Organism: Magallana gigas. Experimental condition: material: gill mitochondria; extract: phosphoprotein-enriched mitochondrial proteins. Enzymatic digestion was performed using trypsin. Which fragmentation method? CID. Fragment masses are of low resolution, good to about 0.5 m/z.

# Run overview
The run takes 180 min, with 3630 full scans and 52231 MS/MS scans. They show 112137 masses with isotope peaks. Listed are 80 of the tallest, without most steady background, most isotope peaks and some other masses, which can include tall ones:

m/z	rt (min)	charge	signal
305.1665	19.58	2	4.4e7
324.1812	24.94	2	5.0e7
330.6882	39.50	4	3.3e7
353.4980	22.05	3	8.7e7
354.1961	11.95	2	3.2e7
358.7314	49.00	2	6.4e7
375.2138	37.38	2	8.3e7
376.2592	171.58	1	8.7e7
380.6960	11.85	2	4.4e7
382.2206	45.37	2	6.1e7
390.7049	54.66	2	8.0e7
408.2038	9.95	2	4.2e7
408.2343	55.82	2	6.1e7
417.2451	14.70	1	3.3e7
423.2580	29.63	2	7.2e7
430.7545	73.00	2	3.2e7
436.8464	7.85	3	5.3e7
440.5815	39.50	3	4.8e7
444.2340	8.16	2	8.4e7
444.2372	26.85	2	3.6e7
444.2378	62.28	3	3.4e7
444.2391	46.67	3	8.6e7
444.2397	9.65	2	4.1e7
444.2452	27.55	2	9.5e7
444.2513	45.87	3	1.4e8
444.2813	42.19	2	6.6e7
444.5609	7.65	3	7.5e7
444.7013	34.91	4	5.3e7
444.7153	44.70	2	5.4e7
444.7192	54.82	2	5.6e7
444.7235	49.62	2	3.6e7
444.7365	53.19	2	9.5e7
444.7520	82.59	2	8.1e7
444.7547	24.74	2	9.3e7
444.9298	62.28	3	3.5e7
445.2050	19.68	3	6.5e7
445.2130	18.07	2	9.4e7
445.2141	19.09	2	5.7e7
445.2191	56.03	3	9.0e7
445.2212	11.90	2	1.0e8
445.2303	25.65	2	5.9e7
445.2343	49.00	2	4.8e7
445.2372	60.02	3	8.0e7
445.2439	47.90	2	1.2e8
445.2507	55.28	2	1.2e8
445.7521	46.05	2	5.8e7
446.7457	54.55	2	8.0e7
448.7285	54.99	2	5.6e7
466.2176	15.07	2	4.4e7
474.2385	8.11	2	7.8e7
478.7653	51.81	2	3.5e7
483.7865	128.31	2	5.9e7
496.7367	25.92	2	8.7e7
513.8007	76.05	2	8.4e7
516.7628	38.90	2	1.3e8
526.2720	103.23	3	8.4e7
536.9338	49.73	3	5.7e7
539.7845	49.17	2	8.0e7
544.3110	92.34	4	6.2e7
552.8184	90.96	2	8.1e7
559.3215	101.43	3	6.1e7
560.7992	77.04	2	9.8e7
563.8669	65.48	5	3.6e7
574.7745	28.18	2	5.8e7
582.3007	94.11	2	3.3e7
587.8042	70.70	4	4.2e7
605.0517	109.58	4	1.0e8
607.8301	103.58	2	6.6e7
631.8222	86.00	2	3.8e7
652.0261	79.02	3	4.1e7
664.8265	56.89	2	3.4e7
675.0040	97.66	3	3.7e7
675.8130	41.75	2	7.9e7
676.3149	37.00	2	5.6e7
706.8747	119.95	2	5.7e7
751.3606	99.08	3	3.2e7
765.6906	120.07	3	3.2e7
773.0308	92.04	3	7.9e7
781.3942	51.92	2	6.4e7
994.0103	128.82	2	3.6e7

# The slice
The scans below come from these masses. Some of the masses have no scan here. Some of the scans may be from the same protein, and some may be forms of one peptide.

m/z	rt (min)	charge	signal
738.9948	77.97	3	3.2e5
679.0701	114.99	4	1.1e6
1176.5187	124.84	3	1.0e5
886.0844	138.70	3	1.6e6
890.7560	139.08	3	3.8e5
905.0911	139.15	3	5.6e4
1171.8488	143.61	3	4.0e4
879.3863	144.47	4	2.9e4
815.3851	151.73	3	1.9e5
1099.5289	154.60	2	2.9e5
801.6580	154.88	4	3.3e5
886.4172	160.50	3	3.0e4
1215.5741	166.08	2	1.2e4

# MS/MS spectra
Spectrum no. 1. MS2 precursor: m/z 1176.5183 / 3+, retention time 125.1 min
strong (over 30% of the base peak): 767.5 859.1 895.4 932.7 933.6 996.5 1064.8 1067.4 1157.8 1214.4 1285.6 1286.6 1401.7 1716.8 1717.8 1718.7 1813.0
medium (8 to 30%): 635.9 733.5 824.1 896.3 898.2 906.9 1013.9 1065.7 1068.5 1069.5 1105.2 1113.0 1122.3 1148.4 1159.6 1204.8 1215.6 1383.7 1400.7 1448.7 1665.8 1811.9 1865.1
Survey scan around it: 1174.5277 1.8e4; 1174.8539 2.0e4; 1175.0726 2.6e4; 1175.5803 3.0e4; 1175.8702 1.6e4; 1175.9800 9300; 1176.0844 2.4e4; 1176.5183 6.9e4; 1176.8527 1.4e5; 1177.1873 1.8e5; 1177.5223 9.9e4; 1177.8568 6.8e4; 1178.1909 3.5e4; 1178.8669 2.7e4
Interpretation: QTFSGHESDINAITYFPNGYAFATGSDD[Methyl]ATC[Carbamidomethyl]R - long shot; QTFSGHESDINAITYFPNGYAFATGSD[Methyl]DATC[Carbamidomethyl]R - long shot
The fragments leave the site open.
Labelled peaks, taking the likeliest candidate: 859.1 y16^2+, 895.4 y8, 896.3 y8 isotope, 906.9 b16^2+, 932.7 y17^2+, 996.5 y9, 1013.9 y18^2+, 1064.8 y19^2+, 1067.4 y10, 1068.5 y10 isotope, 1113.0 b20-H2O^2+, 1122.3 b20^2+, 1157.8 b21^2+, 1214.4 y11, 1215.6 y11 isotope, 1285.6 y12, 1286.6 y12 isotope, 1383.7 b13-NH3, 1400.7 b13, 1448.7 y13, 1716.8 y16, 1717.8 y16 isotope, 1811.9 b16

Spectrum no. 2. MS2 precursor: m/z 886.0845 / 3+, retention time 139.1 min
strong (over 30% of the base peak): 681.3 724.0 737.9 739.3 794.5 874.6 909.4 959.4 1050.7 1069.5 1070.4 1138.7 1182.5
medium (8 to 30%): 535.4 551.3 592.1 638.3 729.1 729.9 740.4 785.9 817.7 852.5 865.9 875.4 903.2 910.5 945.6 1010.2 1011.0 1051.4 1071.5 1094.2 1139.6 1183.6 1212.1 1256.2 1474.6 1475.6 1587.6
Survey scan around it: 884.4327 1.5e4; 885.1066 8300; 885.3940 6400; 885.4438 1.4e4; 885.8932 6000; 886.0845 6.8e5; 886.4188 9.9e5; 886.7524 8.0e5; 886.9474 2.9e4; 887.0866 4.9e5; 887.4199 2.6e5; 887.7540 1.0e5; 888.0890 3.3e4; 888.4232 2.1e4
Interpretation: ADQEIGMYSHDNIIC[Carbamidomethyl]GITSVAFSK - very likely
Labelled peaks: 535.4 y10^2+, 551.3 y5, 638.3 y6, 681.3 b12^2+, 737.9 b13^2+, 739.3 y7, 740.4 y7 isotope, 794.5 b14^2+, 852.5 y8, 874.6 b15^2+, 903.2 b16^2+, 909.4 y9, 910.5 y9 isotope, 959.4 b17^2+, 1010.2 b18^2+, 1050.7 y19^2+, 1051.4 y10-H2O, 1069.5 y10, 1070.4 y10 isotope, 1138.7 b21^2+, 1182.5 y11, 1183.6 y11 isotope, 1212.1 b22^2+, 1474.6 b13, 1475.6 b13 isotope, 1587.6 b14

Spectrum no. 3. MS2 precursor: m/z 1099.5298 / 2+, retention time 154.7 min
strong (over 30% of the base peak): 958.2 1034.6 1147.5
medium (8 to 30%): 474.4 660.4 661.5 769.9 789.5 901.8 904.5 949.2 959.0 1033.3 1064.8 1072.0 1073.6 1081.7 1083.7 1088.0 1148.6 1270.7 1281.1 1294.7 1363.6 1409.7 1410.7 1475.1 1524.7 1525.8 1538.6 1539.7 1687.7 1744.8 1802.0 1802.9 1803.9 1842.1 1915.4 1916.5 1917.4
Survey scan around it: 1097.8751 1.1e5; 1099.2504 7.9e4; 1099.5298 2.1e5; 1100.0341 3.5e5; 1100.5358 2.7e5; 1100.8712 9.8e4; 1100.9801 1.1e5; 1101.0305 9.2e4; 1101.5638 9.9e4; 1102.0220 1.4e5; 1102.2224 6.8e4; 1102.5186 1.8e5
Interpretation: [Carbamidomethyl]-LLLGGYDDFNC[Carbamidomethyl]NVWDVLK - toss-up
Labelled peaks: 474.4 y4, 660.4 y5, 661.5 y5 isotope, 789.5 b7, 901.8 y15^2+, 904.5 b8, 958.2 y16^2+, 1033.3 y8 or b9-H2O, 1147.5 y9, 1148.6 y9 isotope, 1294.7 y10, 1409.7 y11, 1524.7 y12, 1525.8 y12 isotope, 1538.6 b13, 1539.7 b13 isotope, 1687.7 y13, 1744.8 y14, 1802.0 y15, 1802.9 y15 isotope

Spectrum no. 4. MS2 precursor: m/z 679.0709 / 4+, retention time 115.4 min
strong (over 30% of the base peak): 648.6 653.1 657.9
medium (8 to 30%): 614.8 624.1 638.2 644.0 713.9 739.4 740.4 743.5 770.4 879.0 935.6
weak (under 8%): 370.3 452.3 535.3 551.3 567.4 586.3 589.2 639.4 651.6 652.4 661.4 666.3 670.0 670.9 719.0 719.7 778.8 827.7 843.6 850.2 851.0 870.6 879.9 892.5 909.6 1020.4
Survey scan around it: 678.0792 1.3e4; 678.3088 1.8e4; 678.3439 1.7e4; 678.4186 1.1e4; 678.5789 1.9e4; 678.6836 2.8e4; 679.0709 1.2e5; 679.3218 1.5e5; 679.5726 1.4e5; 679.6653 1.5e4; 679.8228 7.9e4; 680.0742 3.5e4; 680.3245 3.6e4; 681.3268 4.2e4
Interpretation: [Carbamidomethyl]-ADQEIGMYSHDNIIC[Carbamidomethyl]GITSVAFSK - long shot
Labelled peaks: 370.3 y7^2+, 452.3 y4, 535.3 y10^2+, 551.3 y5, 638.2 y6 or y17^3+, 648.6 y12^2+, 653.1 b11^2+, 739.4 y7, 740.4 y7 isotope, 892.5 y9-NH3, 909.6 y9

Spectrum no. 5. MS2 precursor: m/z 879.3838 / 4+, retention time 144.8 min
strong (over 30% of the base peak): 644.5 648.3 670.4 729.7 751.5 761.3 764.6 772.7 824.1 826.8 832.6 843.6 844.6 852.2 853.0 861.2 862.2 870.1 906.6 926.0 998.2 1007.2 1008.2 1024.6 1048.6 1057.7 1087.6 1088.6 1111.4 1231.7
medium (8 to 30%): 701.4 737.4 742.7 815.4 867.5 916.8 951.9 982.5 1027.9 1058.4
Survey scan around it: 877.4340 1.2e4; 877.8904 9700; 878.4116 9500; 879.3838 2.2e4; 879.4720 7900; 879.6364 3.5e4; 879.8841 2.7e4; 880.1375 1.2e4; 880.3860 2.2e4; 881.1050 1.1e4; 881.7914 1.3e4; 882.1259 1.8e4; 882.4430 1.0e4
Interpretation: QTFSGHESDINAITYFPN[Deamidated]GYAFATGSDDATC[Carbamidomethyl]R - likely
Labelled peaks: 644.5 b12^2+, 737.4 y6, 751.5 b14^2+, 906.6 b16^2+, 916.8 y17-H2O^2+, 926.0 y17^2+, 982.5 y9, 1058.4 y19^2+, 1231.7 b22^2+

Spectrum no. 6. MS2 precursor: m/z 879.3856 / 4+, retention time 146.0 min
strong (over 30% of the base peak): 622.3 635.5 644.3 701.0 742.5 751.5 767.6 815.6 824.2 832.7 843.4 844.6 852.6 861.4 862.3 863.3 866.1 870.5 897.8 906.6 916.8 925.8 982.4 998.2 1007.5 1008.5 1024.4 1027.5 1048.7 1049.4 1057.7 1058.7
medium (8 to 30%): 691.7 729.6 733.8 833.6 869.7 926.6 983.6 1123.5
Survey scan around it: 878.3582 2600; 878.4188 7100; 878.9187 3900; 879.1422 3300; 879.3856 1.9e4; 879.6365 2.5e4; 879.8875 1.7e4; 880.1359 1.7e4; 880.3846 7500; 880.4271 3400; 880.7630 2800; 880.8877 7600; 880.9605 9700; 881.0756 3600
Interpretation: QTFSGHESDINAITYFPN[Deamidated]GYAFATGSDDATC[Carbamidomethyl]R - likely; QTFSGHESDINAITYFPNGYAFATGSDDATC[Carbamidomethyl]R at M+1 - long shot
Either deamidation, or the instrument picked a heavier isotope.
Labelled peaks, taking the likeliest candidate: 622.3 y5, 644.3 b12^2+, 701.0 b13^2+, 751.5 b14^2+, 824.2 y7, 852.6 y16^2+, 906.6 b16^2+, 925.8 y17^2+, 982.4 y9, 1007.5 y18^2+

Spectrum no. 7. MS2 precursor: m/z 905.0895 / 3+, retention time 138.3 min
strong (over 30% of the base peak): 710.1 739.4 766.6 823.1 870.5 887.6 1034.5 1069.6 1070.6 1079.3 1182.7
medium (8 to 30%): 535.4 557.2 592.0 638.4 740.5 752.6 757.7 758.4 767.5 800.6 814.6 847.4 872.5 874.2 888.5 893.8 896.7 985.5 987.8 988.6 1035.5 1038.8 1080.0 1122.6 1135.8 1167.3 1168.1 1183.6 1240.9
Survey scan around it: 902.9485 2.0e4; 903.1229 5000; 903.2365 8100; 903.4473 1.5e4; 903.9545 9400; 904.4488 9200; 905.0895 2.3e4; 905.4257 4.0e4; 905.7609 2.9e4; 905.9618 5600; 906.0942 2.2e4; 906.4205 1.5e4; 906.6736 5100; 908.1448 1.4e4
Interpretation: ADQEIGM[Carbamidomethyl]YSHDNIIC[Carbamidomethyl]GITSVAFSK - long shot; ADQEIGMYSH[Carbamidomethyl]DNIIC[Carbamidomethyl]GITSVAFSK - long shot
The fragments leave the site open.
Labelled peaks, taking the likeliest candidate: 535.4 y10^2+, 557.2 b5, 592.0 y11^2+, 638.4 y6, 710.1 b12^2+, 739.4 y7, 740.5 y7 isotope, 757.7 y20^3+ or b13-H2O^2+, 766.6 b13^2+, 800.6 y21^3+, 823.1 b14^2+, 987.8 b17^2+, 1034.5 b9-H2O, 1035.5 b9-H2O isotope, 1038.8 b18^2+, 1069.6 y10, 1070.6 y10 isotope, 1079.3 y19^2+, 1122.6 b20-H2O^2+, 1135.8 y20^2+, 1167.3 b21^2+, 1182.7 y11, 1183.6 y11 isotope, 1240.9 b22^2+

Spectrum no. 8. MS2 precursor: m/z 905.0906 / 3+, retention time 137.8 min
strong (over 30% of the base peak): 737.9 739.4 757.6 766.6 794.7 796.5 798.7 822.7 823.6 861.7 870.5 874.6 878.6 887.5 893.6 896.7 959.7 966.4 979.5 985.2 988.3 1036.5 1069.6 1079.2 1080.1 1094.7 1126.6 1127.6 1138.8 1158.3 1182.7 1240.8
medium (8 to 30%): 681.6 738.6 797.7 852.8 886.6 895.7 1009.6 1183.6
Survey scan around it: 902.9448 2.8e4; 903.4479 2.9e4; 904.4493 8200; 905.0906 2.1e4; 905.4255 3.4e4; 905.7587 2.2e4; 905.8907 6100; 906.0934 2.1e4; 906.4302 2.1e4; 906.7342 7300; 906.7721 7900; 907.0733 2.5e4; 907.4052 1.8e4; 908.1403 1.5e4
Interpretation: not identified

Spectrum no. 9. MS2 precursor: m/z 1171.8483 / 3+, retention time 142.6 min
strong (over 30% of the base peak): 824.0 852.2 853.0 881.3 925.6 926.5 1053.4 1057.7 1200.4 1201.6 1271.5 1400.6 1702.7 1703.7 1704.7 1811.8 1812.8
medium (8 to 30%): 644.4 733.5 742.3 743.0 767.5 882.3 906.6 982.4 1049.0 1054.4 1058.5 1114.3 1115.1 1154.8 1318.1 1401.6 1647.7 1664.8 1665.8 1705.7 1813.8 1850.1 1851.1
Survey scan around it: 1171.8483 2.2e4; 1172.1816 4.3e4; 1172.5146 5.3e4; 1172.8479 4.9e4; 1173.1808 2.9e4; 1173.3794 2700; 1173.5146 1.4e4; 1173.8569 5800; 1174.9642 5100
Interpretation: QTFSGHESDINAITYFPNGYAFATGSDDATC[Carbamidomethyl]R - very likely
Labelled peaks: 644.4 b12^2+, 852.2 y16^2+, 881.3 y8, 882.3 y8 isotope, 906.6 b16^2+, 925.6 y17^2+, 982.4 y9, 1053.4 y10, 1054.4 y10 isotope, 1057.7 y19^2+, 1114.3 y20^2+, 1200.4 y11, 1201.6 y11 isotope, 1271.5 y12, 1400.6 b13, 1401.6 b13 isotope, 1647.7 b15-NH3, 1664.8 b15, 1665.8 b15 isotope, 1702.7 y16, 1811.8 b16, 1812.8 b16 isotope

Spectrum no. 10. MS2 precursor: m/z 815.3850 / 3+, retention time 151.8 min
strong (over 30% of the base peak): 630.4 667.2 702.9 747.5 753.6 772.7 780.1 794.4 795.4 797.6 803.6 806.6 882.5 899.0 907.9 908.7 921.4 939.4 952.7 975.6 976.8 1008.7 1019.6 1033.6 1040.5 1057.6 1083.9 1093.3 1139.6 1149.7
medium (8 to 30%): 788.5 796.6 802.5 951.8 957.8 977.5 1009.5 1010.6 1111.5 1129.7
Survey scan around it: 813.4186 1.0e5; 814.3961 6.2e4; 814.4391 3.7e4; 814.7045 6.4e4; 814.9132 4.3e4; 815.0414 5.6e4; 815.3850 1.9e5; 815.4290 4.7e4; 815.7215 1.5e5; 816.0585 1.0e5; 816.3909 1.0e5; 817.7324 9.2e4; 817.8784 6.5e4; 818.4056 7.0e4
Interpretation: VSC[Propionamide]LGVTEDGMAVATGSWDSFLK - long shot
Labelled peaks: 630.4 b6, 702.9 b14^2+, 753.6 b15^2+, 795.4 y6, 796.6 y6 isotope, 882.5 y7, 907.9 y17^2+, 939.4 y8, 957.8 y18^2+, 1019.6 b20^2+, 1040.5 y9, 1093.3 b21^2+, 1111.5 y10, 1129.7 y21^2+, 1149.7 b22^2+

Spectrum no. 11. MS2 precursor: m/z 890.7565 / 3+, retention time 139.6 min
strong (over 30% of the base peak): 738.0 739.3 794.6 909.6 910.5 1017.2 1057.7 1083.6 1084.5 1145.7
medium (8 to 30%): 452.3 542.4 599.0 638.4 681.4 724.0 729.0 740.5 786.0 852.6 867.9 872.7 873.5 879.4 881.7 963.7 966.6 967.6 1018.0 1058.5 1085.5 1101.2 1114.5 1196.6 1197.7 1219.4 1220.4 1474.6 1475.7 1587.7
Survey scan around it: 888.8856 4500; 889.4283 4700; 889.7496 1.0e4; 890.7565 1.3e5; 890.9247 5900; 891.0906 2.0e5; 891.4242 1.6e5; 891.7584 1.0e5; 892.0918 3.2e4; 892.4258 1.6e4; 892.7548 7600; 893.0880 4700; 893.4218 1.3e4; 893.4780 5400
Relative to scan 2, this peptide measures about 14.02 Da heavier. Shared peaks include scan 2's b13, b13^2+, b14, b14^2+, y6, y7, y8 and y9. Shifted by that mass, divided by the ion's charge: that scan's b17^2+ to 966.6, b18^2+ to 1017.2, b21^2+ to 1145.7, b22^2+ to 1219.4, y10 to 1083.6.
Interpretation: ADQEIGMYSHDNIIC[Propionamide]GITSVAFSK - likely
Labelled peaks: 452.3 y4, 542.4 y10^2+, 599.0 y11^2+, 638.4 y6, 681.4 b12^2+, 729.0 b13-H2O^2+, 738.0 b13^2+, 739.3 y7, 740.5 y7 isotope, 794.6 b14^2+, 852.6 y8, 881.7 b15^2+ or y16^2+, 909.6 y9, 910.5 y9 isotope, 963.7 y17^2+, 966.6 b17^2+, 1017.2 b18^2+, 1057.7 y19^2+, 1083.6 y10, 1084.5 y10 isotope, 1101.2 b20-H2O^2+, 1114.5 b10-H2O or y20^2+, 1145.7 b21^2+, 1196.6 y11, 1197.7 y11 isotope, 1219.4 b22^2+, 1474.6 b13, 1475.7 b13 isotope, 1587.7 b14

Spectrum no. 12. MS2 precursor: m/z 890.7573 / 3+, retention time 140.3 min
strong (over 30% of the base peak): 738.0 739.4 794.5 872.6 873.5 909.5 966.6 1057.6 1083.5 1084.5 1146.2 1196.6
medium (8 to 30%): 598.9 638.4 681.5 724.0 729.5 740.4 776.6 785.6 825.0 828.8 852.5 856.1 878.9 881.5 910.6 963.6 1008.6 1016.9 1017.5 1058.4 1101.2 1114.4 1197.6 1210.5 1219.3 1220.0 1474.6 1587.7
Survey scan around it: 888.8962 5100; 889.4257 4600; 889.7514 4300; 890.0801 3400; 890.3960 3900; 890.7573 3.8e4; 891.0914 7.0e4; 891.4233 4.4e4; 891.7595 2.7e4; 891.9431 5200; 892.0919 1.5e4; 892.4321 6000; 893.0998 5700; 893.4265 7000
Interpretation: ADQEIGMYSHDNIIC[Propionamide]GITSVAFSK - toss-up
Labelled peaks: 598.9 y11^2+, 638.4 y6, 681.5 b12^2+, 738.0 b13^2+, 739.4 y7, 740.4 y7 isotope, 794.5 b14^2+, 828.8 y22^3+, 852.5 y8, 881.5 b15^2+, 909.5 y9, 910.6 y9 isotope, 963.6 y17^2+, 966.6 b17^2+, 1016.9 b18^2+, 1057.6 y19^2+, 1083.5 y10, 1084.5 y10 isotope, 1101.2 b20-H2O^2+, 1114.4 b10-H2O or y20^2+, 1196.6 y11, 1197.6 y11 isotope, 1210.5 b22-NH3^2+ or b22-H2O^2+, 1219.3 b22^2+, 1474.6 b13, 1587.7 b14

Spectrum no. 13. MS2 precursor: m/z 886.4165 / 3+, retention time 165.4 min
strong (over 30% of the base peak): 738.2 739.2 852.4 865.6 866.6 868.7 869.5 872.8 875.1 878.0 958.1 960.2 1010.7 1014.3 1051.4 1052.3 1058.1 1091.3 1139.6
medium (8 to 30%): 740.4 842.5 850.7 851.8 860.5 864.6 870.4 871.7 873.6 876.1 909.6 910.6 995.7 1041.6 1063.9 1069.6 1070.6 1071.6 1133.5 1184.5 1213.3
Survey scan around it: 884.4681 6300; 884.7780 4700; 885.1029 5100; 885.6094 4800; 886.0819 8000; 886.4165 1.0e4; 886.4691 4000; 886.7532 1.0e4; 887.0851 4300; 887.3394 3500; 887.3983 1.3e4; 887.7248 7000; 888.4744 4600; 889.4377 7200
Interpretation: ADQEIGMYSHDN[Deamidated]IIC[Carbamidomethyl]GITSVAFSK - long shot; ADQEIGMYSHDNIIC[Carbamidomethyl]GITSVAFSK at M+1 - long shot
Labelled peaks, taking the likeliest candidate: 738.2 b13^2+, 852.4 y8, 875.1 b15^2+, 909.6 y9, 960.2 b17^2+, 1010.7 b18^2+, 1051.4 y19^2+, 1069.6 y10

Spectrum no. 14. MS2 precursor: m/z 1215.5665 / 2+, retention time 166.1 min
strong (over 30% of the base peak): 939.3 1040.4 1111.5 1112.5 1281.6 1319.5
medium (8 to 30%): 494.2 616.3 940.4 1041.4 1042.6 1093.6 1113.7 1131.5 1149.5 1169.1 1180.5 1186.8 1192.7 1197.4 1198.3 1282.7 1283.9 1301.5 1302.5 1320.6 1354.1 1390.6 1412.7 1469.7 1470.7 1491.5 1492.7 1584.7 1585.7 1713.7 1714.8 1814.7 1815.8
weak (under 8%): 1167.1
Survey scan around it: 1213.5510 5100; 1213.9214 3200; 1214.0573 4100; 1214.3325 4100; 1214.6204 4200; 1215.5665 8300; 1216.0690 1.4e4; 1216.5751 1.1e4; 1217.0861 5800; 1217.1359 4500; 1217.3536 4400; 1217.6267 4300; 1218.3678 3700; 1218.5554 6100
Interpretation: VSC[Carbamidomethyl]LGVTEDGMAVATGSWDSFLK - near certain
Labelled peaks: 494.2 y4, 616.3 b6, 939.3 y8, 940.4 y8 isotope, 1040.4 y9, 1041.4 y9 isotope, 1111.5 y10, 1112.5 y10 isotope, 1131.5 b11-H2O, 1149.5 b11, 1281.6 y12, 1282.7 y12 isotope, 1301.5 b13-H2O, 1302.5 b13-H2O isotope, 1319.5 b13, 1320.6 b13 isotope, 1390.6 b14, 1412.7 y13, 1469.7 y14, 1470.7 y14 isotope, 1491.5 b15, 1492.7 b15 isotope, 1584.7 y15, 1585.7 y15 isotope, 1713.7 y16, 1714.8 y16 isotope, 1814.7 y17, 1815.8 y17 isotope

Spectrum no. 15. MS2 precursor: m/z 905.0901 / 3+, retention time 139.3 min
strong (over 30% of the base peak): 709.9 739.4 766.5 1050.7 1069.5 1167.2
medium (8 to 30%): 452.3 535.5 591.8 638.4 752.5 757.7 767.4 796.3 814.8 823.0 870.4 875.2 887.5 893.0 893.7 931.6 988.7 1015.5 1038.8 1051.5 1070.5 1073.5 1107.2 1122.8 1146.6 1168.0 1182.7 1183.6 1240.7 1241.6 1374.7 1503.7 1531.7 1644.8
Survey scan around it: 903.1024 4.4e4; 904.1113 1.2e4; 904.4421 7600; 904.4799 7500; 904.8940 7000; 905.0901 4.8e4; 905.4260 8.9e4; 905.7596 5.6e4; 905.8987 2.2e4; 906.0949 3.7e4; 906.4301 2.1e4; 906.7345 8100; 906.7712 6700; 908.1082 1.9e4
Interpretation: [Carbamidomethyl]-ADQEIGMYSHDNIIC[Carbamidomethyl]GITSVAFSK - long shot; AD[Carbamidomethyl]QEIGMYSHDNIIC[Carbamidomethyl]GITSVAFSK - long shot; ADQE[Carbamidomethyl]IGMYSHDNIIC[Carbamidomethyl]GITSVAFSK - long shot
The fragments leave the site open.
Labelled peaks, taking the likeliest candidate: 452.3 y4, 535.5 y10^2+, 591.8 y11^2+, 638.4 y6, 709.9 b12^2+, 739.4 y7, 766.5 b13^2+, 823.0 b14^2+, 875.2 y16^2+, 931.6 b16^2+, 1038.8 b18^2+, 1050.7 y19^2+, 1069.5 y10, 1070.5 y10 isotope, 1107.2 y20^2+, 1122.8 b20-H2O^2+, 1167.2 b21^2+, 1182.7 y11, 1183.6 y11 isotope, 1240.7 b22^2+, 1531.7 b13, 1644.8 b14

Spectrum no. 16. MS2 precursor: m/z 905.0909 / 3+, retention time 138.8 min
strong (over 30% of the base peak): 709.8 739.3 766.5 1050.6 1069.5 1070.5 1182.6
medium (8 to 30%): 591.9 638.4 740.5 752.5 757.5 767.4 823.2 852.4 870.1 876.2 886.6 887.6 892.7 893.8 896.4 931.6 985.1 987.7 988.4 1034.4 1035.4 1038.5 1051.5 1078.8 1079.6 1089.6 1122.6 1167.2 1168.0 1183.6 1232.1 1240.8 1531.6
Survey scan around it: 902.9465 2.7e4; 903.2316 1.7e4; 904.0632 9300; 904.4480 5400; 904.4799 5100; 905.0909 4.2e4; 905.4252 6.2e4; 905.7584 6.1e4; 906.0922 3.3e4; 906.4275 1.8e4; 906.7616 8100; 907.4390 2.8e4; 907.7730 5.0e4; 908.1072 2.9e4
Interpretation: unknown

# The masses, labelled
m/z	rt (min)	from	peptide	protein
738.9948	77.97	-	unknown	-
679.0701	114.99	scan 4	[Carbamidomethyl]-ADQEIGMYSHDNIIC[Carbamidomethyl]GITSVAFSK (only a guess)	Guanine nucleotide-binding protein subunit beta (K1PWZ3), if the peptide is right
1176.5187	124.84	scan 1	QTFSGHESDINAITYFPNGYAFATGSDD[Methyl]ATC[Carbamidomethyl]R (only a guess)	Guanine nucleotide-binding protein subunit beta (K1PWZ3), if the peptide is right
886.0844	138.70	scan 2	ADQEIGMYSHDNIIC[Carbamidomethyl]GITSVAFSK	Guanine nucleotide-binding protein subunit beta (K1PWZ3)
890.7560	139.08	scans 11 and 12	ADQEIGMYSHDNIIC[Propionamide]GITSVAFSK (uncertain)	Guanine nucleotide-binding protein subunit beta (K1PWZ3), if the peptide is right
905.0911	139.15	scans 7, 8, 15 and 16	[Carbamidomethyl]-ADQEIGMYSHDNIIC[Carbamidomethyl]GITSVAFSK (only a guess)	Guanine nucleotide-binding protein subunit beta (K1PWZ3), if the peptide is right
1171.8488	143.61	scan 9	QTFSGHESDINAITYFPNGYAFATGSDDATC[Carbamidomethyl]R	Guanine nucleotide-binding protein subunit beta (K1PWZ3)
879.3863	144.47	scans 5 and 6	QTFSGHESDINAITYFPN[Deamidated]GYAFATGSDDATC[Carbamidomethyl]R (uncertain)	Guanine nucleotide-binding protein subunit beta (K1PWZ3), if the peptide is right
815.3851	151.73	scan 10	VSC[Propionamide]LGVTEDGMAVATGSWDSFLK (only a guess)	Guanine nucleotide-binding protein subunit beta (K1PWZ3), if the peptide is right
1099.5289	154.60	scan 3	[Carbamidomethyl]-LLLGGYDDFNC[Carbamidomethyl]NVWDVLK (uncertain)	Guanine nucleotide-binding protein subunit beta (K1PWZ3), if the peptide is right
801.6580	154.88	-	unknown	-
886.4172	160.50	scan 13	ADQEIGMYSHDN[Deamidated]IIC[Carbamidomethyl]GITSVAFSK (only a guess)	Guanine nucleotide-binding protein subunit beta (K1PWZ3), if the peptide is right
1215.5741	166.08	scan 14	VSC[Carbamidomethyl]LGVTEDGMAVATGSWDSFLK	Guanine nucleotide-binding protein subunit beta (K1PWZ3)

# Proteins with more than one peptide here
- Scans 2, 9 and 14: 3 peptides of Guanine nucleotide-binding protein subunit beta (CGI_10019080, K1PWZ3, Magallana gigas). These scans cover residues 221-252, 258-281 and 316-338 of its 341 residues. Scans 1, 3, 4, 5, 6, 7, 10, 11, 12, 13 and 15 may belong here too.